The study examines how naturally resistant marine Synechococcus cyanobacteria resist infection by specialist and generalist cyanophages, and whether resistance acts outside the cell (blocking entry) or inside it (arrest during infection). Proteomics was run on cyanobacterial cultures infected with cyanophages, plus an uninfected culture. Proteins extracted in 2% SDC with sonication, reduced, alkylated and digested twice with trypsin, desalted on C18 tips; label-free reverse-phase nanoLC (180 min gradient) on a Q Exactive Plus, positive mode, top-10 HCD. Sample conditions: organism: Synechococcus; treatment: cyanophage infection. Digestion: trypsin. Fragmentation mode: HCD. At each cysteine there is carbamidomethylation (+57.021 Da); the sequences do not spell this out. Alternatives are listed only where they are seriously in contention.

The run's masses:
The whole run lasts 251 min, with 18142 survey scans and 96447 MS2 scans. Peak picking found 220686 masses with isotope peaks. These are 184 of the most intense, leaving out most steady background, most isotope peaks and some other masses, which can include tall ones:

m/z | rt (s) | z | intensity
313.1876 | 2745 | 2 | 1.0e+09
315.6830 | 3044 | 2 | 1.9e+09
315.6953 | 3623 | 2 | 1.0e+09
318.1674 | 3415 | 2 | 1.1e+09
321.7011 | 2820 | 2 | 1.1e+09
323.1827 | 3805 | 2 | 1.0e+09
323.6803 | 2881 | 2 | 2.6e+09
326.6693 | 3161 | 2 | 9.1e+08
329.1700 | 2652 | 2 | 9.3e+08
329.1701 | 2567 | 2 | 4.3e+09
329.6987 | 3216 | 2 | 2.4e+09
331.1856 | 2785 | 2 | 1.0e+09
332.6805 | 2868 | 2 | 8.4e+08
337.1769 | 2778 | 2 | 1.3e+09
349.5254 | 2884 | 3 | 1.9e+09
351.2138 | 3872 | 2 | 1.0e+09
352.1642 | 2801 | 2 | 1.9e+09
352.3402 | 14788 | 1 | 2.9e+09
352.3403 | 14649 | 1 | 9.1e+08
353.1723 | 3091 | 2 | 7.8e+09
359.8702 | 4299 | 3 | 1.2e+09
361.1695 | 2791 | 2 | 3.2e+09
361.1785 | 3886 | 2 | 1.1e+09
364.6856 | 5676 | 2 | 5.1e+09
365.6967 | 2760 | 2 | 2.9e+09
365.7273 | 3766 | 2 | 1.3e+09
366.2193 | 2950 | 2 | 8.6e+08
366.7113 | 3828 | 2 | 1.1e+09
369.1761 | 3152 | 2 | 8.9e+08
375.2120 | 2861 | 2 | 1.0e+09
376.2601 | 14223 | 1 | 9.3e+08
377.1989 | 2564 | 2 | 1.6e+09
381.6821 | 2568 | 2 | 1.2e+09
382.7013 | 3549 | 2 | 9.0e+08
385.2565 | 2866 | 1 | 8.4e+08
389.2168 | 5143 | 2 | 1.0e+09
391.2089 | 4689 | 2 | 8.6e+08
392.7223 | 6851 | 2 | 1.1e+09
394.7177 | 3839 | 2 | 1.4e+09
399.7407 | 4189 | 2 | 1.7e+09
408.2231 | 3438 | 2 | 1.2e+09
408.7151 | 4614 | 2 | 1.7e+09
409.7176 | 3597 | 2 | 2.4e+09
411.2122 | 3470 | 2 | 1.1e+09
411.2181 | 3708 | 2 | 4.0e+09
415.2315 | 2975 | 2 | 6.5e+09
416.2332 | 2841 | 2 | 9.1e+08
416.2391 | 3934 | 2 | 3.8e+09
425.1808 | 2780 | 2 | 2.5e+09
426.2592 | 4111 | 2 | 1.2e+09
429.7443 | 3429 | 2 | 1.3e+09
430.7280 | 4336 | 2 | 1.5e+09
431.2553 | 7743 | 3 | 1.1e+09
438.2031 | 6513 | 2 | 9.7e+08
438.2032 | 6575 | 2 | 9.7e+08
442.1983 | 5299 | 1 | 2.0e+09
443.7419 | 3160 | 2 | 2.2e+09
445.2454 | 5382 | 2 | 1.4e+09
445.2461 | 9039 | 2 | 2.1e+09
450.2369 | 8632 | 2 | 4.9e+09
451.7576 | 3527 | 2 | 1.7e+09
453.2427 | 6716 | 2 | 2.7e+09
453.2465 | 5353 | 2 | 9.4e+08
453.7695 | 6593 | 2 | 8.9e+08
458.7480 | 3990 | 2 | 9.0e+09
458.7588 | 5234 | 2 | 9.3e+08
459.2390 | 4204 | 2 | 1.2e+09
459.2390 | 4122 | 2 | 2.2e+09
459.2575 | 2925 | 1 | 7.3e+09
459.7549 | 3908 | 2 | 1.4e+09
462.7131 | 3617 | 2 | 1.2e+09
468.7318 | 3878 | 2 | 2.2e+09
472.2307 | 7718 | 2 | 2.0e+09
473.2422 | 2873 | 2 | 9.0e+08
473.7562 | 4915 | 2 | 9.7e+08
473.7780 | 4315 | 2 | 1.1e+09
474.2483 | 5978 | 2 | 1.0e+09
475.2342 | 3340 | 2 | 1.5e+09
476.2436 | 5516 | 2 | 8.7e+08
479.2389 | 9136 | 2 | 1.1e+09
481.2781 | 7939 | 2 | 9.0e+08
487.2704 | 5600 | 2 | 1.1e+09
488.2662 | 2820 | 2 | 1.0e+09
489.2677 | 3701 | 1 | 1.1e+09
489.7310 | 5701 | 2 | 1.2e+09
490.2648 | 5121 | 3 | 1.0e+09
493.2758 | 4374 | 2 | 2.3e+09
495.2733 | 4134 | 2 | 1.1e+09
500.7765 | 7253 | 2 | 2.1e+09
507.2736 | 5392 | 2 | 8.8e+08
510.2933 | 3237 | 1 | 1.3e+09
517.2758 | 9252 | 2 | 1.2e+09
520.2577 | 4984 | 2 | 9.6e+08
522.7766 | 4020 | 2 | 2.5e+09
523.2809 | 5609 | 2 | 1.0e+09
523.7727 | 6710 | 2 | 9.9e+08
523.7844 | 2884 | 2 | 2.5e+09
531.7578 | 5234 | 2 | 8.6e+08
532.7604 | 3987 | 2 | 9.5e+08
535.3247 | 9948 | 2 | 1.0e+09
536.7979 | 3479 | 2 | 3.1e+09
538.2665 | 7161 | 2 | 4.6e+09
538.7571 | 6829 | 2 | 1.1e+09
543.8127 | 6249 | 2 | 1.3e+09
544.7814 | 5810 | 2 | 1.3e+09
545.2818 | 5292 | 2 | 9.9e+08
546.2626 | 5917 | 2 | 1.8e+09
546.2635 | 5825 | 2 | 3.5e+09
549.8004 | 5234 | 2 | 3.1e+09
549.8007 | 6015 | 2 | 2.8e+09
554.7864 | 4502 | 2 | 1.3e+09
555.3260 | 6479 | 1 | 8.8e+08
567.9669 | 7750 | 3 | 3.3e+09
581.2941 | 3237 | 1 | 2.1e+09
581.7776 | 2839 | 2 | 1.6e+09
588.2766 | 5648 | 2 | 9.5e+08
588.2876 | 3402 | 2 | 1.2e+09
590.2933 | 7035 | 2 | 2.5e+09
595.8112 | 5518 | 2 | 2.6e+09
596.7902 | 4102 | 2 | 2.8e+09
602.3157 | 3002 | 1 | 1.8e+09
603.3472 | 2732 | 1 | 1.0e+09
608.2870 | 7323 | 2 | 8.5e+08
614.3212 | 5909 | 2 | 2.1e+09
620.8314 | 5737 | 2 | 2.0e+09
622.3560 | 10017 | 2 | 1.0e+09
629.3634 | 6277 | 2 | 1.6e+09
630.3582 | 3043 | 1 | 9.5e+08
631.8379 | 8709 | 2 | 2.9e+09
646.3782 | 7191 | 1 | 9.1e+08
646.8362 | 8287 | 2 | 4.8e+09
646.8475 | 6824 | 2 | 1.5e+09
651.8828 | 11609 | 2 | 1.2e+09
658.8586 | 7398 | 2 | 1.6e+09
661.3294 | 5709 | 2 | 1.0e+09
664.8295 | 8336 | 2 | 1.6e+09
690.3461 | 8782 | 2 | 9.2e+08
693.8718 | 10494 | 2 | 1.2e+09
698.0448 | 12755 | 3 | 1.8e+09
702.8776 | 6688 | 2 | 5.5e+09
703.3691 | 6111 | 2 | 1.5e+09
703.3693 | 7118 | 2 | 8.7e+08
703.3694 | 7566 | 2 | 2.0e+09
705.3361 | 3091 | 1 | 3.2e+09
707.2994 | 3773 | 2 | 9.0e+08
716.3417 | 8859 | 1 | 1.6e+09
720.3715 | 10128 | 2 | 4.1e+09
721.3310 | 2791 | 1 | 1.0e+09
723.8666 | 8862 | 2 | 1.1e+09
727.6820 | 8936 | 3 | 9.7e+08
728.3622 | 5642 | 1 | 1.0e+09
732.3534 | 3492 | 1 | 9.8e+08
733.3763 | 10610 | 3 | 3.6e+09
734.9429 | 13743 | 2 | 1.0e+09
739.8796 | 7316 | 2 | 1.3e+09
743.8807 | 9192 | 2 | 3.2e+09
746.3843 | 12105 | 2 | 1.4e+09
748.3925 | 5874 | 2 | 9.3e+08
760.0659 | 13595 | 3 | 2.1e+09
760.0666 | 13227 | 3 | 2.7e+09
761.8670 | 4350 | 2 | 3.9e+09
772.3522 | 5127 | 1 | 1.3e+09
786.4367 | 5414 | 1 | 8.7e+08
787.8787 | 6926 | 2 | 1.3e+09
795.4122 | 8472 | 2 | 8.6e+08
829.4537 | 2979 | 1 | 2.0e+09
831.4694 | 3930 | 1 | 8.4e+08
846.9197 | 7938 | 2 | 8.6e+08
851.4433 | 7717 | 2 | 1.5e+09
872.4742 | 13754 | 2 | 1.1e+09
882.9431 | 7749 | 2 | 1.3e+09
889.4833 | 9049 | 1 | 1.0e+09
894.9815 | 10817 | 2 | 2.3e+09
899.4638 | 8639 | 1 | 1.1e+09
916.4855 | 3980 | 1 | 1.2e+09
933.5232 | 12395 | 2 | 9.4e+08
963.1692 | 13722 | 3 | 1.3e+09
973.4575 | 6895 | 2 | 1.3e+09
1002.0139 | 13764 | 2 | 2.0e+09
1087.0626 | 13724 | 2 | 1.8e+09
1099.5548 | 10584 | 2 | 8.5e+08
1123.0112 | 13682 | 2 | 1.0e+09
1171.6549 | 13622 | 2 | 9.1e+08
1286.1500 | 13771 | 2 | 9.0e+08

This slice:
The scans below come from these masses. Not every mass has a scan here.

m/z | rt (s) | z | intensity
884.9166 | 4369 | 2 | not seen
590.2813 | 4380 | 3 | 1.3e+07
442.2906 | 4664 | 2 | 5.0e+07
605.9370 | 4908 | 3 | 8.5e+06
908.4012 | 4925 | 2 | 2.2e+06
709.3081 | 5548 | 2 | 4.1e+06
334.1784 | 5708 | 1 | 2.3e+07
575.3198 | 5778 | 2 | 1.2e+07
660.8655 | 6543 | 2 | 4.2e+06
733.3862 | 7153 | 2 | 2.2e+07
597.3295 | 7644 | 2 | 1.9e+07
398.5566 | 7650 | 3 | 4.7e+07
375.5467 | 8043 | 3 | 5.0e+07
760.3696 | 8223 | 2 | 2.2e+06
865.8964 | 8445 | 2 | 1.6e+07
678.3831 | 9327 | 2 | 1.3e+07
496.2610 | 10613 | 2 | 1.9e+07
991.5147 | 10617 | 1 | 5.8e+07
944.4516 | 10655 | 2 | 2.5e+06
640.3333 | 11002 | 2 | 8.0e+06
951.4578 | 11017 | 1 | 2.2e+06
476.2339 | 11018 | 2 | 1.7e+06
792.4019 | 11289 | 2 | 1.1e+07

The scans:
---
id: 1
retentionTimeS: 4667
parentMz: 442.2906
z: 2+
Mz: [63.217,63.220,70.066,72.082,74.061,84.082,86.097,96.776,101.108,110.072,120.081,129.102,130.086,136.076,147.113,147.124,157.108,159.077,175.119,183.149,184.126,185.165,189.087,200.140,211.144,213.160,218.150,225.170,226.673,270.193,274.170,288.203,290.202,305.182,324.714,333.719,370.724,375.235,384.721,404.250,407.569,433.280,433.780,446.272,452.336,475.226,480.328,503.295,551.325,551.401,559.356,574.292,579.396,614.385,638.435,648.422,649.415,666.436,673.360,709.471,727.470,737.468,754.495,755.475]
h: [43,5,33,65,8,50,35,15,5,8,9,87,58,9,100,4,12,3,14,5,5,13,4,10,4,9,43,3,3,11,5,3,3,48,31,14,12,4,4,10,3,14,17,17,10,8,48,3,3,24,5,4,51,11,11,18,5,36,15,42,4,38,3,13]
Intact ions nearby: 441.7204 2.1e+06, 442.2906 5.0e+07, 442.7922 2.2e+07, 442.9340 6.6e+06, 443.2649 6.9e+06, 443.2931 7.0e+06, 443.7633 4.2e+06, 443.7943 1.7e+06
Peak identities: 147.113 (y1+), 129.102 (y1-H2O+), 72.082 (immonium V), 130.086 (y1-NH3+), 579.396 (b5+), 84.082 (immonium K-NH3), 305.182 (y3+), 480.328 (b4+), 218.150 (y2+), 709.471 (a7+), 737.468 (b7+), 86.097 (immonium L/I), 70.066 (immonium P), 324.714 (b6-H2O++), 551.401 (a5+), 648.422 (b6-H2O+), 433.780 (prec-NH3++), 433.280 (prec-H2O++), 333.719 (b6++), 185.165 (internal IV-CO), 270.193 (b2+), 614.385 (y6+), 200.140 (y2-H2O+), 452.336 (a4+), 404.250 (y4+), 213.160 (internal IV), 101.108 (immonium K), 183.149 (internal LP-CO), 211.144 (internal LP), 727.470 (y7+), 290.202 (b5++), 159.077 (internal SA)
Top candidate: RLPIVSAK (about even, 50%) or RIPIVSAK (about even, 50%)

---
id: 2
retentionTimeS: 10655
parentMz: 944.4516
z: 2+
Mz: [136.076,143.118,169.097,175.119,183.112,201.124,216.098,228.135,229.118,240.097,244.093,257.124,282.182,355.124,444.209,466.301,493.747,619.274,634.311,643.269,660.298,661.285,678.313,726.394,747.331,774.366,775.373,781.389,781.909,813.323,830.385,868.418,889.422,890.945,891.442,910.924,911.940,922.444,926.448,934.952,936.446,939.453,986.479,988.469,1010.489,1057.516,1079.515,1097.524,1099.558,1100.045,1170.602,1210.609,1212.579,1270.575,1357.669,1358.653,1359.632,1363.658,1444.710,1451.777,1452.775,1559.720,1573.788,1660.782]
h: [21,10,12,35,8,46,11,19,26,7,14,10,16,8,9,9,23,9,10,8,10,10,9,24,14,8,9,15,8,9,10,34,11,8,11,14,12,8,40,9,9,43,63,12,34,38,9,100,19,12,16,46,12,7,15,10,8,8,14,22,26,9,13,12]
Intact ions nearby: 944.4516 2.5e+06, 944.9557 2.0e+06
Peak identities: 1097.524 (y10+), 1210.609 (y11+), 939.453 (y8+), 175.119 (y1+), 868.418 (y7+), 1010.489 (y9+), 228.135 (b2+), 1357.669 (y12+), 781.389 (y6+), 1444.710 (y13+), 1660.782 (y15+), 660.298 (b6-H2O+), 661.285 (b6-NH3+), 634.311 (y5+), 1079.515 (y10-H2O+), 444.209 (b4+), 678.313 (b6+), 774.366 (b7-NH3+)
Top candidate: LNTDSFISAASFQETTR (highly likely, 90%)

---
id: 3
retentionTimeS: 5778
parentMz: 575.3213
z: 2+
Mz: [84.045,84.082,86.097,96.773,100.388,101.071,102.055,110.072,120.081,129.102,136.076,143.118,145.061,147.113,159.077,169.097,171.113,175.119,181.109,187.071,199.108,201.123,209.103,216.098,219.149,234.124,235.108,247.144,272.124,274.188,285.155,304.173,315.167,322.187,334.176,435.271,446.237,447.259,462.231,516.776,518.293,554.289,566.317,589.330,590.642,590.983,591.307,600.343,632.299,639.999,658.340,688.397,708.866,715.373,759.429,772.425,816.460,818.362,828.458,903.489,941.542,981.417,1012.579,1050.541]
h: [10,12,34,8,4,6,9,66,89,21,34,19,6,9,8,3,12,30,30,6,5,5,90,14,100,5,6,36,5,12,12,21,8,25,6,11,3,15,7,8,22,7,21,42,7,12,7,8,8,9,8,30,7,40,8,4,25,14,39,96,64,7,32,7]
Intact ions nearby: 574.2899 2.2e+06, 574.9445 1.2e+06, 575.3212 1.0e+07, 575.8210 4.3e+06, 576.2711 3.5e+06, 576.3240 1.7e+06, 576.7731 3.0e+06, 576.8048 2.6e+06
Peak identities: 219.149 (a2+), 903.489 (y11+), 120.081 (immonium F), 589.330 (y7+), 247.144 (b2+), 688.397 (y8+), 816.460 (y10+), 518.293 (y6+), 129.102 (y1-H2O+), 566.317 (prec-H2O++), 447.259 (y5+), 216.098 (internal SGA), 84.082 (immonium K-NH3), 147.113 (y1+), 759.429 (y9+), 516.776 (y12-H2O++), 315.167 (internal SGAV), 462.231 (b5+), 334.176 (b3+)
Top candidate: VFSGAVAAGGSVK (almost certain, 99%)

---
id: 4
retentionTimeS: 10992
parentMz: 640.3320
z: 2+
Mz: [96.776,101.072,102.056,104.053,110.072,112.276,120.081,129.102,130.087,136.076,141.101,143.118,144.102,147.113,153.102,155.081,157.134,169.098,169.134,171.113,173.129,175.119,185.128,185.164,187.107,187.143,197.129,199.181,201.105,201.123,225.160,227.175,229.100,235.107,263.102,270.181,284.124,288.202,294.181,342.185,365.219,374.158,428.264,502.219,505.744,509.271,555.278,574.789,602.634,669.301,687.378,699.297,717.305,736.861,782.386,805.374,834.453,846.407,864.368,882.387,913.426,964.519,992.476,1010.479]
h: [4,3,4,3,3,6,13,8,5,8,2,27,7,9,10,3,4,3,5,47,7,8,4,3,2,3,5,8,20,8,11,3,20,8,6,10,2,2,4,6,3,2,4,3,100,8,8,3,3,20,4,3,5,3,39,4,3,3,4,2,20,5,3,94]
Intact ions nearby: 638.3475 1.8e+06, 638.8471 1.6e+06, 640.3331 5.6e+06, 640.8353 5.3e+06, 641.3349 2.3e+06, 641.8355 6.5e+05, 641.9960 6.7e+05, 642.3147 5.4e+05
Peak identities: 505.744 (y9++), 1010.479 (y9+), 171.113 (b2+), 782.386 (y7+), 143.118 (a2+), 229.100 (internal PM), 913.426 (y8+), 201.105 (internal PM-CO), 669.301 (y6+), 120.081 (immonium F), 153.102 (b2-H2O+), 270.181 (b3+), 147.113 (y1+), 509.271 (y5+), 129.102 (y1-H2O+), 555.278 (y10++), 342.185 (internal PML), 169.134 (internal VP-CO), 197.129 (internal VP), 130.087 (y1-NH3+), 294.181 (y2+), 104.053 (immonium M), 365.219 (y3+), 992.476 (y9-H2O+), 502.219 (internal PMLC)
Top candidate: GLVPMLCGSAFK (almost certain, 99%)

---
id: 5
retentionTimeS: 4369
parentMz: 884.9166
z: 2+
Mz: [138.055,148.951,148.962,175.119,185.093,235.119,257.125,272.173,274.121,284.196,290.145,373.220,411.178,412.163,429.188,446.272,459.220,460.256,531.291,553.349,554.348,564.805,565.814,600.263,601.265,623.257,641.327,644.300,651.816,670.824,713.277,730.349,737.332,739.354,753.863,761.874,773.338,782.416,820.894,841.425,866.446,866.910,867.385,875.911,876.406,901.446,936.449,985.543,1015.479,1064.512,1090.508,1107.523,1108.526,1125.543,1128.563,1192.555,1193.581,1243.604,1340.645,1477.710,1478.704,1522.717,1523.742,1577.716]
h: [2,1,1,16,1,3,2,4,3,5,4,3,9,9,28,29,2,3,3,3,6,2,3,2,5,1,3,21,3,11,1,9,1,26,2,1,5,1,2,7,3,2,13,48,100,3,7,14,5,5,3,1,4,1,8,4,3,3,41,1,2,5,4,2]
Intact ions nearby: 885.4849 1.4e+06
Peak identities: none
Top candidate: unknown

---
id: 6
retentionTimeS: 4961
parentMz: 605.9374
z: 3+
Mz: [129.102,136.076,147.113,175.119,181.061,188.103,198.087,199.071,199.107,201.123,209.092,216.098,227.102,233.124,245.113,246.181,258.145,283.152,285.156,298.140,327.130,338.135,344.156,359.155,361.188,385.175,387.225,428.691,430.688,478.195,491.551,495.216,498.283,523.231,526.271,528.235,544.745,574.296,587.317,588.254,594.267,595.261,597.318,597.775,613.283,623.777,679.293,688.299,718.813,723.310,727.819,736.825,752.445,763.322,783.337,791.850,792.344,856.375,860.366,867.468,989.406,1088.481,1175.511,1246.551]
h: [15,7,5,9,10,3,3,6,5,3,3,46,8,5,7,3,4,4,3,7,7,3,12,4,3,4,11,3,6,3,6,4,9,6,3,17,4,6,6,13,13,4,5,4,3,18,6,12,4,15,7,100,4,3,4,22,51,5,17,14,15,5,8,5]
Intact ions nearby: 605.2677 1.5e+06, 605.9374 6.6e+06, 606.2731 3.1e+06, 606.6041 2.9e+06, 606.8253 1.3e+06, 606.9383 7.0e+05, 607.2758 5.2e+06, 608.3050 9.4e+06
Peak identities: 736.825 (y13++), 792.344 (y14-NH3++), 216.098 (b2+), 791.850 (y14-H2O++), 860.366 (y7+), 989.406 (y8+), 723.310 (y6+), 594.267 (y5+), 688.299 (y12++), 344.156 (b3+), 175.119 (y1+), 327.130 (b3-NH3+), 727.819 (y13-H2O++), 491.551 (y13+++), 523.231 (y4+), 430.688 (y7++), 679.293 (y12-H2O++), 199.071 (b2-NH3+), 856.375 (y15-NH3++), 198.087 (b2-H2O+), 201.123 (internal SI), 613.283 (internal PDASIE), 188.103 (a2+)
Top candidate: SQQPDASIEHEASTCR (almost certain, 99%)

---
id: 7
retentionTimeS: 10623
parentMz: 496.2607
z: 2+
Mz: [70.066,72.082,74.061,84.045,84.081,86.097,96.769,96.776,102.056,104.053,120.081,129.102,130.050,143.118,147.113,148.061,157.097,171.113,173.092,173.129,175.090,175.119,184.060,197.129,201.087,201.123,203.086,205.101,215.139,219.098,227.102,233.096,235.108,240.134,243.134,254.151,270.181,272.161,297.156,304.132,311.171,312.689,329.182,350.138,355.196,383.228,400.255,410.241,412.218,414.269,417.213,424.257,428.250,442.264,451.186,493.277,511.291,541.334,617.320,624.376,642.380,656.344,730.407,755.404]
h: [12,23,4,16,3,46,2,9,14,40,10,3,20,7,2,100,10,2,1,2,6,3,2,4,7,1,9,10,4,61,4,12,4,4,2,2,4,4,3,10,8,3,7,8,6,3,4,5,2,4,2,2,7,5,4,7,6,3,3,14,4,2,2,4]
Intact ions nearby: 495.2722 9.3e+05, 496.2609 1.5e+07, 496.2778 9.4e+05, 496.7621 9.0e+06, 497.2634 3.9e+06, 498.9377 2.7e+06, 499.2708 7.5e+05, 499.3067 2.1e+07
Peak identities: 148.061 (y1+), 219.098 (y2+), 86.097 (immonium L/I), 104.053 (immonium M), 72.082 (immonium V), 130.050 (y1-H2O+), 84.045 (immonium E-H2O), 624.376 (b7-H2O+), 102.056 (immonium E), 233.096 (internal TM), 205.101 (internal TM-CO), 304.132 (internal TMA), 157.097 (b2+), 203.086 (internal MA), 350.138 (y3+), 428.250 (b5+), 201.087 (y2-H2O+), 143.118 (internal GL-CO), 329.182 (internal GLSA), 175.090 (internal MA-CO), 410.241 (b5-H2O+), 215.139 (internal LT), 74.061 (immonium T), 642.380 (b7+), 197.129 (internal LT-H2O), 272.161 (internal LSA), 400.255 (a5+), 451.186 (y4+), 270.181 (b3+), 541.334 (b6+), 129.102 (a2+), 171.113 (internal GL), 254.151 (internal LSA-H2O), 173.129 (internal LS-CO), 417.213 (internal ALTM), 201.123 (internal LS)
Top candidate: VGLSALTMAE (almost certain, 99%)

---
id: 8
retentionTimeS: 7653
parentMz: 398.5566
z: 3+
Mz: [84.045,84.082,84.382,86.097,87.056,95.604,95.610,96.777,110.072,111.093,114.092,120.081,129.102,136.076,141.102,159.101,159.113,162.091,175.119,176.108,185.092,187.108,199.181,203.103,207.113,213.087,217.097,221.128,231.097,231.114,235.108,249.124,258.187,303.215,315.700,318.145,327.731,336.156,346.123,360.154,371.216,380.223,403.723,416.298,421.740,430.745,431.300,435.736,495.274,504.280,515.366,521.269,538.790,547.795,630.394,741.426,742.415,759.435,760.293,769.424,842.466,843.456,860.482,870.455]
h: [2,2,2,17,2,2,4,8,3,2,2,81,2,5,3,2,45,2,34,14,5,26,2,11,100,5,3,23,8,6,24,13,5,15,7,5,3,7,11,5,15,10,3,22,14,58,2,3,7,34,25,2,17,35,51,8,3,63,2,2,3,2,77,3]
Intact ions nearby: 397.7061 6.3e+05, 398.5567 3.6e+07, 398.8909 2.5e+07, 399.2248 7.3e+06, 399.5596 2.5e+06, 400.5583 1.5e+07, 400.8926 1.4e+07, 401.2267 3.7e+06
Peak identities: 207.113 (internal SF-CO), 120.081 (immonium F), 860.482 (y7+), 759.435 (y6+), 430.745 (y7++), 630.394 (y5+), 159.113 (a2+), 547.795 (y9++), 504.280 (y8++), 175.119 (y1+), 187.108 (b2+), 515.366 (y4+), 235.108 (internal SF), 221.128 (internal FT-CO), 416.298 (y3+), 538.790 (y9-H2O++), 86.097 (immonium L/I), 371.216 (y6-H2O++), 303.215 (y2+), 421.740 (y7-H2O++), 249.124 (internal FT), 346.123 (internal TED), 203.103 (internal TE-CO), 380.223 (y6++), 741.426 (y6-H2O+), 231.097 (internal TE), 315.700 (y5++), 495.274 (y8-H2O++), 336.156 (internal SFT), 231.114 (internal FT-H2O), 318.145 (internal SFT-H2O), 258.187 (y4++), 213.087 (internal TE-H2O), 742.415 (y6-NH3+), 842.466 (y7-H2O+), 217.097 (internal SF-H2O), 84.045 (immonium E-H2O), 84.082 (immonium K-NH3), 843.456 (y7-NH3+)
Top candidate: VSFTEDVLKR (almost certain, 99%)

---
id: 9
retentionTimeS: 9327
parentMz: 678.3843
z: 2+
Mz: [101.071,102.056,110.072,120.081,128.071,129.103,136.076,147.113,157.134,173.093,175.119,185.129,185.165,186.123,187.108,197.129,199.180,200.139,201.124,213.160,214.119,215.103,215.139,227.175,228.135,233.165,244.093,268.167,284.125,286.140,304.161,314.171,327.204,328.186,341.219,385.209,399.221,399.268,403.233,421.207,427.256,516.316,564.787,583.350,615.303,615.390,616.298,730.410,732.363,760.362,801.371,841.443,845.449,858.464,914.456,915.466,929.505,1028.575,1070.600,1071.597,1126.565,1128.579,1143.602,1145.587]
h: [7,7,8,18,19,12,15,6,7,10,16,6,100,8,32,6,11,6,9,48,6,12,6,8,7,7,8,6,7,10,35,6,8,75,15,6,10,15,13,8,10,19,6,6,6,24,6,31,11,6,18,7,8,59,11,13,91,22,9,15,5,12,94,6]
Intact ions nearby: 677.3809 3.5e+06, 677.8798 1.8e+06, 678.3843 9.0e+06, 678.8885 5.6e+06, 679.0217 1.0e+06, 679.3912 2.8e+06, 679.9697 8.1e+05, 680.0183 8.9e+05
Peak identities: 185.165 (a2+), 1143.602 (y10+), 929.505 (y8+), 328.186 (b3+), 858.464 (y7+), 213.160 (b2+), 304.161 (y2+), 187.108 (internal VD-CO), 730.410 (y6+), 1028.575 (y9+), 516.316 (y4+), 403.233 (y3+), 215.103 (internal VD), 427.256 (b4+), 286.140 (internal DVA), 244.093 (internal QD), 101.071 (immonium Q), 841.443 (y7-NH3+), 102.056 (immonium E), 385.209 (internal VDVA), 314.171 (internal VDV), 1126.565 (y10-NH3+)
Top candidate: LVDVAQDVIVRE (almost certain, 99%)

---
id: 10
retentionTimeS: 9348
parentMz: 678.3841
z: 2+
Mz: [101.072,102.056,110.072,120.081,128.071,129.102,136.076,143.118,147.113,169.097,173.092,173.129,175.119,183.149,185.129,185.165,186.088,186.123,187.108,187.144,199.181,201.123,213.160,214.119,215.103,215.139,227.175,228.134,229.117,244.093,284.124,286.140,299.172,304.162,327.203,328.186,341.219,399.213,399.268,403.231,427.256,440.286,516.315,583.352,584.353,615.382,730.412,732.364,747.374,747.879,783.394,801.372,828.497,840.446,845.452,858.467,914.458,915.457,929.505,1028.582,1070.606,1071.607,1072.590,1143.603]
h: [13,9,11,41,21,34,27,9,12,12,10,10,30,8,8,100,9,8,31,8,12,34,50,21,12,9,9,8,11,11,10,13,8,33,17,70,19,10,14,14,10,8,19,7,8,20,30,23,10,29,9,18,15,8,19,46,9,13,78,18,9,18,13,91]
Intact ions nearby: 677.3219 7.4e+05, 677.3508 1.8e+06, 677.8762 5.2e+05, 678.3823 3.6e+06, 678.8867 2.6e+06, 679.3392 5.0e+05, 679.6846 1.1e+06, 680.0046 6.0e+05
Same precursor as scan 9 and at about the same time. Recurring here: scan 9's y2+, y3+, y4+, y6+, y7+, y8+, y9+ and y10+.
Peak identities: 185.165 (a2+), 1143.603 (y10+), 929.505 (y8+), 328.186 (b3+), 213.160 (b2+), 858.467 (y7+), 304.162 (y2+), 187.108 (internal VD-CO), 730.412 (y6+), 615.382 (y5+), 516.315 (y4+), 1028.582 (y9+), 403.231 (y3+), 286.140 (internal DVA), 101.072 (immonium Q), 215.103 (internal VD), 244.093 (internal QD), 427.256 (b4+), 102.056 (immonium E), 299.172 (internal VAQ), 840.446 (b8+)
Top candidate: LVDVAQDVIVRE (almost certain, 99%)

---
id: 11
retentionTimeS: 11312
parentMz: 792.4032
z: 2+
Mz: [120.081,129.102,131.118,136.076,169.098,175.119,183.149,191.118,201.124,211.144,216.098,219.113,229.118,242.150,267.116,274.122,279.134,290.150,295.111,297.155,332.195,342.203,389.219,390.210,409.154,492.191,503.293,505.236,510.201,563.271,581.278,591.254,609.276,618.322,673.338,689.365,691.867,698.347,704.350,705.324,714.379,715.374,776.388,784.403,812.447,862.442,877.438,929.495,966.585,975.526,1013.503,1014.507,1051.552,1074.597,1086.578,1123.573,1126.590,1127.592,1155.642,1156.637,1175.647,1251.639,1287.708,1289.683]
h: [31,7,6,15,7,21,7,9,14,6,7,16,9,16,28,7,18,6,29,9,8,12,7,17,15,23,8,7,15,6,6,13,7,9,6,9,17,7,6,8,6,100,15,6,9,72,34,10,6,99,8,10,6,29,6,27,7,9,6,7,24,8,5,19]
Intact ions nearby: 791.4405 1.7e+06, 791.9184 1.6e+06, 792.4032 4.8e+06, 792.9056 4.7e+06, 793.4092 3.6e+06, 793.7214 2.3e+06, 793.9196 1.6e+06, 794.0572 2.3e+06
Peak identities: 715.374 (y6+), 975.526 (y8+), 862.442 (y7+), 120.081 (immonium F), 1074.597 (y9+), 1175.647 (y10+), 175.119 (y1+), 390.210 (y3+), 201.124 (internal TV), 618.322 (y5+), 229.118 (internal ID), 216.098 (internal QS), 183.149 (internal PI-CO), 505.236 (y4+), 698.347 (y6-NH3+), 211.144 (internal PI)
Top candidate: MFETVLFPIDQSR via the M+1 peak (almost certain, 99%)

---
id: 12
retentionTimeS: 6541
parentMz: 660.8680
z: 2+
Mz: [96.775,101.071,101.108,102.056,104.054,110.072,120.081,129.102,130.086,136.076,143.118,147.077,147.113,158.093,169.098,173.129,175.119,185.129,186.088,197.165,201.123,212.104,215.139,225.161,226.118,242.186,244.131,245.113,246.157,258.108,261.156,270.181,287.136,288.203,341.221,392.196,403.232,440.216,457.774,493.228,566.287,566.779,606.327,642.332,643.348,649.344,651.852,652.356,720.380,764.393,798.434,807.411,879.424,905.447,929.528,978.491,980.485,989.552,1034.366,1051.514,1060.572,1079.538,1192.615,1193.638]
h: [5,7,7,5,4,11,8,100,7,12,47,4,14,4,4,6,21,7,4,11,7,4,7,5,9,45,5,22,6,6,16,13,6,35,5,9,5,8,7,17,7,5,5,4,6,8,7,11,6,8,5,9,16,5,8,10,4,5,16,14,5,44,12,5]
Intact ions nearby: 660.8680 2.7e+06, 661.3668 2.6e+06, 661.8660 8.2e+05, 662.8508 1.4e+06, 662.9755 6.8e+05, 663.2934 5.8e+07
Peak identities: 129.102 (y1-H2O+), 242.186 (b2+), 1079.538 (y10+), 261.156 (y2+), 879.424 (y8+), 147.113 (y1+), 1192.615 (y11+), 652.356 (prec-NH3++), 978.491 (y9+), 392.196 (y3+), 440.216 (y8++), 764.393 (y7+), 929.528 (b9+), 101.108 (a1+), 130.086 (y1-NH3+), 651.852 (prec-H2O++), 606.327 (y5+), 244.131 (y2-NH3+), 798.434 (b8-H2O+), 1060.572 (b10+), 225.161 (b2-NH3+), 104.054 (immonium M)
Top candidate: KITVDSATLMNK (almost certain, 99%)

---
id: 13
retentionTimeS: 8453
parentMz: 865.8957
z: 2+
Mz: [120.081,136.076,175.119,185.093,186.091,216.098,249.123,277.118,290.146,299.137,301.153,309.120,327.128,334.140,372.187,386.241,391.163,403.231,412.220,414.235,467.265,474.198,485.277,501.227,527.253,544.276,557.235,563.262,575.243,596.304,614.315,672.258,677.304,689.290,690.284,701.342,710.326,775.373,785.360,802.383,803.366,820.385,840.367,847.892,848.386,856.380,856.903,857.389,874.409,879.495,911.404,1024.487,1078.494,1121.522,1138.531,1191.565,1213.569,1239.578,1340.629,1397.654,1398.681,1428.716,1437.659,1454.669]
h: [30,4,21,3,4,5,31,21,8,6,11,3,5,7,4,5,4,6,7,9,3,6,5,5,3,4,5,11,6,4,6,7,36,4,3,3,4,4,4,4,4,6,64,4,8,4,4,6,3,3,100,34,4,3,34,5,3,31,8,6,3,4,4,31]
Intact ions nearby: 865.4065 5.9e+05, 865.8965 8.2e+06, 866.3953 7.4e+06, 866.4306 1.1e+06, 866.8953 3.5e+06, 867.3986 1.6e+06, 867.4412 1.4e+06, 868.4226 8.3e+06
Peak identities: 911.404 (y7+), 677.304 (y5+), 1138.531 (y9+), 1024.487 (y8+), 1239.578 (y10+), 249.123 (a2+), 1454.669 (y13+), 120.081 (immonium F), 175.119 (y1+), 277.118 (b2+), 563.262 (y4+), 1340.629 (y11+), 290.146 (y2+), 334.140 (b3+), 1397.654 (y12+), 575.243 (b6-H2O+), 474.198 (b5-H2O+), 857.389 (prec-NH3++), 820.385 (b8+), 403.231 (y3+), 216.098 (internal TN), 803.366 (b8-NH3+), 689.290 (b7-H2O+), 391.163 (b4+)
Top candidate: FEGGTTNLSFNCLDR (almost certain, 99%)

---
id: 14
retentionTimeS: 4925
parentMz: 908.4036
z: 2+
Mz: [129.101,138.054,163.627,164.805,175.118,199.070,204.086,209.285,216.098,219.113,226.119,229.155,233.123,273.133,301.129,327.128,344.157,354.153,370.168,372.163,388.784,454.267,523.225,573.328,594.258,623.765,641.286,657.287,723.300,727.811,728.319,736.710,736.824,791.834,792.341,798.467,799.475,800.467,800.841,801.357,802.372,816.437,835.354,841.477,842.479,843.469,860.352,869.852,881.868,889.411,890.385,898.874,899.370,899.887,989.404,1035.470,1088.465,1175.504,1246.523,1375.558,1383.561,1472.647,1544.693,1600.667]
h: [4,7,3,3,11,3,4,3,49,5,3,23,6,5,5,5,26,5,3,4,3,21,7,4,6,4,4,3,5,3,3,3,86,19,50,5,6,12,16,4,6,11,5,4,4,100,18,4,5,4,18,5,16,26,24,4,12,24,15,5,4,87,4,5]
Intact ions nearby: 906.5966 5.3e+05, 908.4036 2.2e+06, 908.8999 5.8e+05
The same neutral mass as scan 6, at another charge. The peaks in common include scan 6's b3+, y1+, y4+, y5+, y6+, y7+, y8+ and y13++.
Peak identities: 1472.647 (y13+), 736.824 (y13++), 792.341 (y14-NH3++), 216.098 (b2+), 899.887 (prec-NH3++), 344.157 (b3+), 989.404 (y8+), 791.834 (y14-H2O++), 860.352 (y7+), 800.841 (y14++), 175.118 (y1+), 523.225 (y4+), 594.258 (y5+), 1600.667 (y14+), 723.300 (y6+), 327.128 (b3-NH3+), 1375.558 (y12+), 226.119 (internal QP), 728.319 (y13-NH3++), 727.811 (y13-H2O++), 199.070 (b2-NH3+)
Top candidate: SQQPDASIEHEASTCR (almost certain, 99%)

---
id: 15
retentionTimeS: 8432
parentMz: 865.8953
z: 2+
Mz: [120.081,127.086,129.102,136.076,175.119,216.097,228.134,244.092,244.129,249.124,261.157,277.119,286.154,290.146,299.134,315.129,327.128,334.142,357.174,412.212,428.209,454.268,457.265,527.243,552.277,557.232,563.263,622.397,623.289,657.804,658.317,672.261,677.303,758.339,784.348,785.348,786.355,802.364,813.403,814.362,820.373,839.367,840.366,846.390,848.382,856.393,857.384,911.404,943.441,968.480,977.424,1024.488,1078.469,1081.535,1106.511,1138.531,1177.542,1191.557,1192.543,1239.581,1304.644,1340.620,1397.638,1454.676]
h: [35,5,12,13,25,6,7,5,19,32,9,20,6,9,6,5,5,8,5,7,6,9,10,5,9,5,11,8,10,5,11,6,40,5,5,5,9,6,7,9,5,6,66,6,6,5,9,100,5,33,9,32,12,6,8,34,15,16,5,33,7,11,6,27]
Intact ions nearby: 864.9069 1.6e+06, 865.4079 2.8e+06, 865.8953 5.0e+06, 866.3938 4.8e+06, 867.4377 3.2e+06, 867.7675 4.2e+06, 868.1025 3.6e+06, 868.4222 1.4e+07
Same precursor as scan 13 and at about the same time. Recurring here: scan 13's y5+, y7+, y8+, y9+, y10+, y11+, y12+ and y13+.
Peak identities: 911.404 (y7+), 677.303 (y5+), 120.081 (immonium F), 1138.531 (y9+), 1239.581 (y10+), 249.124 (a2+), 1024.488 (y8+), 1454.676 (y13+), 175.119 (y1+), 277.119 (b2+), 563.263 (y4+), 1340.620 (y11+), 857.384 (prec-NH3++), 290.146 (y2+), 334.142 (b3+), 228.134 (internal NL), 802.364 (b8-H2O+), 216.097 (internal TN), 1397.638 (y12+), 820.373 (b8+), 244.092 (internal EGG)
Top candidate: FEGGTTNLSFNCLDR (almost certain, 99%)

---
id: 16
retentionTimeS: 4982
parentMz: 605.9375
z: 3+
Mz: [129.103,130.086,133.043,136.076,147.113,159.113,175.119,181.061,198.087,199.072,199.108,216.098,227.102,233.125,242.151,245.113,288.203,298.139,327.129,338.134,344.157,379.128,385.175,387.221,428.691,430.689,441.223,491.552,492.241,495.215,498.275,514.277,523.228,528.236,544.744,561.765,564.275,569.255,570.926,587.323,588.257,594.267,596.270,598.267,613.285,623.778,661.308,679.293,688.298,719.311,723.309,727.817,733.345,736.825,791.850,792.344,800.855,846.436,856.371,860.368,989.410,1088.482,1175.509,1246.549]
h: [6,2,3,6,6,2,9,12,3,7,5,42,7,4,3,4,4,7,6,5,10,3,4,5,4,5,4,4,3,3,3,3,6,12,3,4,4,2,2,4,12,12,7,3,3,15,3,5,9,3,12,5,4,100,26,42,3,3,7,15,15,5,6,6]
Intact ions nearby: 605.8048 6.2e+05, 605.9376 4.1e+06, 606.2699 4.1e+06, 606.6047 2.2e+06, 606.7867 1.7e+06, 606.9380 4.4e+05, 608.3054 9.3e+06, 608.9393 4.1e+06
Same precursor as scan 6 and at about the same time. Recurring here: scan 6's y5+, y6+, y7+, y7++, y8+, y12++, y13++ and y13+++.
Peak identities: 736.825 (y13++), 792.344 (y14-NH3++), 216.098 (b2+), 791.850 (y14-H2O++), 989.410 (y8+), 860.368 (y7+), 723.309 (y6+), 594.267 (y5+), 344.157 (b3+), 688.298 (y12++), 175.119 (y1+), 856.371 (y15-NH3++), 199.072 (b2-NH3+), 523.228 (y4+), 327.129 (b3-NH3+), 430.689 (y7++), 727.817 (y13-H2O++), 679.293 (y12-H2O++), 491.552 (y13+++), 198.087 (b2-H2O+), 133.043 (immonium C(cam)), 613.285 (internal PDASIE), 800.855 (y14++)
Top candidate: SQQPDASIEHEASTCR (almost certain, 99%)

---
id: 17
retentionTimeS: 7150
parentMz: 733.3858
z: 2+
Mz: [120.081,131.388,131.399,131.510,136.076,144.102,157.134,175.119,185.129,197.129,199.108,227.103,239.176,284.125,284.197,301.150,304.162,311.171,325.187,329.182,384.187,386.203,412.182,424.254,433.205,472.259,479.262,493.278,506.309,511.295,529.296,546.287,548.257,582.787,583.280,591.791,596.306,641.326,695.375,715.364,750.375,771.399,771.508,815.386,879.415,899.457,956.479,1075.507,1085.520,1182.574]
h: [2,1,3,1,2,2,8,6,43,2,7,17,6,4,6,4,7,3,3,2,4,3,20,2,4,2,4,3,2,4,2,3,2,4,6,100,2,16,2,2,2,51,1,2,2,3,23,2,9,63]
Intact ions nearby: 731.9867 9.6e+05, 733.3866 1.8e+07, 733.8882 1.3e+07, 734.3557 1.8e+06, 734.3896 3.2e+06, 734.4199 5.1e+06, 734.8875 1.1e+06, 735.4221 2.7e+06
Peak identities: none
Top candidate: unidentified

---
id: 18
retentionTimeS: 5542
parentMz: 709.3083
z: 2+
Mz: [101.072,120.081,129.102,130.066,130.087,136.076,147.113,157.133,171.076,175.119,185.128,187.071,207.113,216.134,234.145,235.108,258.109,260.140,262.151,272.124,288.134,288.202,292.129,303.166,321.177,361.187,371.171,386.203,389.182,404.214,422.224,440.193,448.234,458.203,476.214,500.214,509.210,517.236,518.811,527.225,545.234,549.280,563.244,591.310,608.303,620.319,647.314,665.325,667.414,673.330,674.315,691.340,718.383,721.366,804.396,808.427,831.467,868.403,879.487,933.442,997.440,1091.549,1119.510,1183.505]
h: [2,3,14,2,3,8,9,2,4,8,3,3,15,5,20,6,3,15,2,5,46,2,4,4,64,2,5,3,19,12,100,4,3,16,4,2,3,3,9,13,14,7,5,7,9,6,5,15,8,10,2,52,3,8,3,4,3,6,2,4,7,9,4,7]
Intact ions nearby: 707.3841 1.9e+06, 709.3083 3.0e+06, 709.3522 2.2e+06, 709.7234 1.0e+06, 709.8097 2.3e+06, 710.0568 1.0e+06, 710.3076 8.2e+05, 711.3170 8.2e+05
Peak identities: 207.113 (a2+), 721.366 (y6+), 136.076 (immonium Y), 175.119 (y1+), 1183.505 (y10+), 549.280 (y4+), 997.440 (y8+), 235.108 (b2+), 868.403 (y7+), 620.319 (y5+), 292.129 (b3+), 1119.510 (y10-CH4SO+), 933.442 (y8-CH4SO+), 448.234 (y3+), 361.187 (y6++), 288.202 (y2+)
Top candidate: AYGEEM[Oxidation]TATCLR (highly likely, 90%)

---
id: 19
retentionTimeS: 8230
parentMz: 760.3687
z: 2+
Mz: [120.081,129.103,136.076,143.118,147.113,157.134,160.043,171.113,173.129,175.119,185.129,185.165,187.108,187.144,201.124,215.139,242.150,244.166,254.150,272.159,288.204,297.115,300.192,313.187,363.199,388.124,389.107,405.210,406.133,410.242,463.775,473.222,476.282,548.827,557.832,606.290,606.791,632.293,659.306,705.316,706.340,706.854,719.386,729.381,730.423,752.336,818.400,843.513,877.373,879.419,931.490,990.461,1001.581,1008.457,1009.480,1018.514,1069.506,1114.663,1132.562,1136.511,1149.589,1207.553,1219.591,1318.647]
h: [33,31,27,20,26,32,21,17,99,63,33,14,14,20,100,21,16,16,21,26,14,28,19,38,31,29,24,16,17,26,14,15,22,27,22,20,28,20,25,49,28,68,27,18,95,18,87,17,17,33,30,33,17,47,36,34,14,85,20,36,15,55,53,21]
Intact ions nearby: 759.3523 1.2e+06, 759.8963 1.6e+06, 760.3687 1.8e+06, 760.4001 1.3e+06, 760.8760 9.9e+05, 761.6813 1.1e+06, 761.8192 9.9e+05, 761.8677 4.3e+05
Peak identities: 175.119 (y1+), 1207.553 (y10+), 1008.457 (y8+), 313.187 (b3+), 1136.511 (y9+), 185.129 (b2+), 879.419 (y7+), 157.134 (a2+), 363.199 (y3+), 719.386 (y6+), 659.306 (y11-H2O++), 476.282 (y4+)
Top candidate: ALQAQECGWITSR (almost certain, 99%)

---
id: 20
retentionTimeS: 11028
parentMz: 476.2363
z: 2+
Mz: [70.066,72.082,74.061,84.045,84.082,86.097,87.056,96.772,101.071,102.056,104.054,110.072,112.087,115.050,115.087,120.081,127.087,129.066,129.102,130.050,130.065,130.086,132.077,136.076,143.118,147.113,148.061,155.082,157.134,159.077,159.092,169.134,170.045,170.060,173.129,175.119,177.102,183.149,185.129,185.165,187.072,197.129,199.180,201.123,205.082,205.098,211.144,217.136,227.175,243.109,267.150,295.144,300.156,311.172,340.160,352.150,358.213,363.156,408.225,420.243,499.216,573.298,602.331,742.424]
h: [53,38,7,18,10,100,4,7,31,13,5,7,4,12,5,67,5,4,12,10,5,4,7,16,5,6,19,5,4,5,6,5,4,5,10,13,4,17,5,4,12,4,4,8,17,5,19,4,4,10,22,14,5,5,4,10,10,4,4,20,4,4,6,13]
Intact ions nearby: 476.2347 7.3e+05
Peak identities: 86.097 (immonium L/I), 120.081 (immonium F), 70.066 (immonium P), 101.071 (immonium Q), 267.150 (internal FF-CO), 211.144 (internal PL), 148.061 (y1+), 84.045 (immonium E-H2O), 205.082 (y2+), 183.149 (internal PL-CO), 295.144 (internal FF), 102.056 (immonium E), 115.050 (b2+), 187.072 (y2-H2O+), 358.213 (internal PLF), 243.109 (b3+), 130.050 (y1-H2O+), 352.150 (y3+), 205.098 (internal FG), 87.056 (a2+), 408.225 (internal LFF), 340.160 (b4+), 499.216 (y4+), 177.102 (internal FG-CO)
Top candidate: GGQPLFFGE (almost certain, 99%)

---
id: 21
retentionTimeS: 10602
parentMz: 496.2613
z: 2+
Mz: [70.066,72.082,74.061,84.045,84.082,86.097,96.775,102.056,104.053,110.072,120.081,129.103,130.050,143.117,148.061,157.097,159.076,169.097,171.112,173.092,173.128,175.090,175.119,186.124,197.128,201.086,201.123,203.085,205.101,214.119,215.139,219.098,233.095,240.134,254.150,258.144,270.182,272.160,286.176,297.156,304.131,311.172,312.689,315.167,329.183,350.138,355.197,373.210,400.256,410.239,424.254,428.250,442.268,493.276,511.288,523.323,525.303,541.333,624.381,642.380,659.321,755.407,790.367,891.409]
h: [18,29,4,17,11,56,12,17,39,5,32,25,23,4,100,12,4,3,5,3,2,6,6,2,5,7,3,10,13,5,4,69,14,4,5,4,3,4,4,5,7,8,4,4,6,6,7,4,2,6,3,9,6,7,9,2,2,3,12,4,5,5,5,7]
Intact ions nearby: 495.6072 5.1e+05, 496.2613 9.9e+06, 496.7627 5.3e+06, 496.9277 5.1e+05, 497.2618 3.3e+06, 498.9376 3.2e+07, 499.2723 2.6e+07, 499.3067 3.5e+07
Same precursor as scan 7 and at about the same time. Recurring here: that scan's b2+, b3+, b5+, b6+, b7+, y1+, y2+ and y3+.
Peak identities: 148.061 (y1+), 219.098 (y2+), 86.097 (immonium L/I), 104.053 (immonium M), 72.082 (immonium V), 129.103 (a2+), 130.050 (y1-H2O+), 84.045 (immonium E-H2O), 102.056 (immonium E), 233.095 (internal TM), 205.101 (internal TM-CO), 157.097 (b2+), 203.085 (internal MA), 428.250 (b5+), 304.131 (internal TMA), 201.086 (y2-H2O+), 410.239 (b5-H2O+), 329.183 (internal GLSA), 175.090 (internal MA-CO), 350.138 (y3+), 197.128 (internal LT-H2O), 171.112 (internal GL), 755.407 (b8-H2O+), 254.150 (internal LSA-H2O), 215.139 (internal LT), 272.160 (internal LSA), 258.144 (internal GLS), 74.061 (immonium T), 642.380 (b7+), 240.134 (internal GLS-H2O), 159.076 (internal SA), 286.176 (internal ALT), 373.210 (internal SALT), 143.117 (internal GL-CO), 270.182 (b3+), 541.333 (b6+), 201.123 (internal LS), 523.323 (b6-H2O+), 173.128 (internal LS-CO), 400.256 (a5+)
Top candidate: VGLSALTMAE (almost certain, 99%)

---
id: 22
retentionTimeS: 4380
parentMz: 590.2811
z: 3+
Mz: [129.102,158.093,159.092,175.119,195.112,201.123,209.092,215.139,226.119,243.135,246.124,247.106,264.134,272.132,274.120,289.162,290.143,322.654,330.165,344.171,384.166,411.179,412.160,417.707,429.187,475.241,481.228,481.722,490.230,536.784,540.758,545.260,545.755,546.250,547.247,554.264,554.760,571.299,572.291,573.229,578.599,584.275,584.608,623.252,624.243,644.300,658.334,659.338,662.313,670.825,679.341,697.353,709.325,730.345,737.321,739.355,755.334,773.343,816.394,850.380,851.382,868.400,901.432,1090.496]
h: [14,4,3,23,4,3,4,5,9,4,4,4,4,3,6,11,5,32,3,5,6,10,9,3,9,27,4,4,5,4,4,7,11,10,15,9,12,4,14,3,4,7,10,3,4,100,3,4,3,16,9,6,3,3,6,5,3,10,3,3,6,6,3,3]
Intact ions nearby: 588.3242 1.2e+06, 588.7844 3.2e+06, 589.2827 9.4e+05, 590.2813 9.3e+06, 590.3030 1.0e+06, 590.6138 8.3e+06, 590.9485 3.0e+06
Peak identities: none
Top candidate: no reliable match

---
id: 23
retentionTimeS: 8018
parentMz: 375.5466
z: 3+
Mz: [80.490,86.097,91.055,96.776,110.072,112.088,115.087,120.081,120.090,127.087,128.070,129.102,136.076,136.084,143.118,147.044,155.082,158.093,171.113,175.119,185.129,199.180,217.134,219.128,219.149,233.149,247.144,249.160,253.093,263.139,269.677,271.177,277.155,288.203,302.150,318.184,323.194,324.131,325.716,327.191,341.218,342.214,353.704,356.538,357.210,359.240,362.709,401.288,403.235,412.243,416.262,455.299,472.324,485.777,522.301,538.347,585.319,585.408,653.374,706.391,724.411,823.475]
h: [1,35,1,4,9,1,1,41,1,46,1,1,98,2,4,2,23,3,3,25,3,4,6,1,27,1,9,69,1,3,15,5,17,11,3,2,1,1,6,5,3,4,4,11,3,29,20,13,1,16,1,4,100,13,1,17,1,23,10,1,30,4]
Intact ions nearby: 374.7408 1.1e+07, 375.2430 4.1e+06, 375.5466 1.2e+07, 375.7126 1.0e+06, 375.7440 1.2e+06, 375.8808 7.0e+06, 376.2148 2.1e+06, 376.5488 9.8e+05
Peak identities: 127.087 (a2+), 120.081 (immonium F), 86.097 (immonium L/I), 724.411 (y6+), 219.149 (internal FV-CO), 175.119 (y1+), 155.082 (b2+), 362.709 (y6++), 538.347 (y4+), 412.243 (y7++), 269.677 (y4++), 485.777 (y8++), 401.288 (y3+), 356.538 (y9+++), 288.203 (y2+), 653.374 (y5+), 110.072 (immonium H), 247.144 (internal FV), 327.191 (y5++), 271.177 (y2-NH3+), 143.118 (internal VA-CO), 353.704 (y6-H2O++), 823.475 (y7+), 171.113 (internal VA), 158.093 (y1-NH3+), 302.150 (b3+), 318.184 (y5-H2O++), 324.131 (internal ADH), 253.093 (internal DH), 403.235 (y7-H2O++), 112.088 (immonium R-NH3)
Top candidate: GPFVADHLLR (almost certain, 99%)

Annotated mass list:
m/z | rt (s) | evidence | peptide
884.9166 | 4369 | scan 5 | unassigned
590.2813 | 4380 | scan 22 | unassigned
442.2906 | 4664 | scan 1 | RLPIVSAK (I or L uncertain)
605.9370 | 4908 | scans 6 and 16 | SQQPDASIEHEASTCR
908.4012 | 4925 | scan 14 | SQQPDASIEHEASTCR
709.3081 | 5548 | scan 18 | AYGEEM[Oxidation]TATCLR
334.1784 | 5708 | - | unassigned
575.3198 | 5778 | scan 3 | VFSGAVAAGGSVK
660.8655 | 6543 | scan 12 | KITVDSATLMNK
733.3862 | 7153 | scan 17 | unassigned
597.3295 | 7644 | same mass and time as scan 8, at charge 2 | VSFTEDVLKR
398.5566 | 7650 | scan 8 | VSFTEDVLKR
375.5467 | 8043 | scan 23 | GPFVADHLLR
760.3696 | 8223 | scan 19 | ALQAQECGWITSR
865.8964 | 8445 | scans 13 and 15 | FEGGTTNLSFNCLDR
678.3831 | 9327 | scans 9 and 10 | LVDVAQDVIVRE
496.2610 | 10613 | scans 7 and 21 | VGLSALTMAE
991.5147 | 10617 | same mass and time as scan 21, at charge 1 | VGLSALTMAE
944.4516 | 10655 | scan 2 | LNTDSFISAASFQETTR
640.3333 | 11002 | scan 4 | GLVPMLCGSAFK
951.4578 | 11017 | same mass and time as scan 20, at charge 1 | GGQPLFFGE
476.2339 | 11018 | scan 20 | GGQPLFFGE
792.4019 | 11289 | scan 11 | MFETVLFPIDQSR via the M+1 peak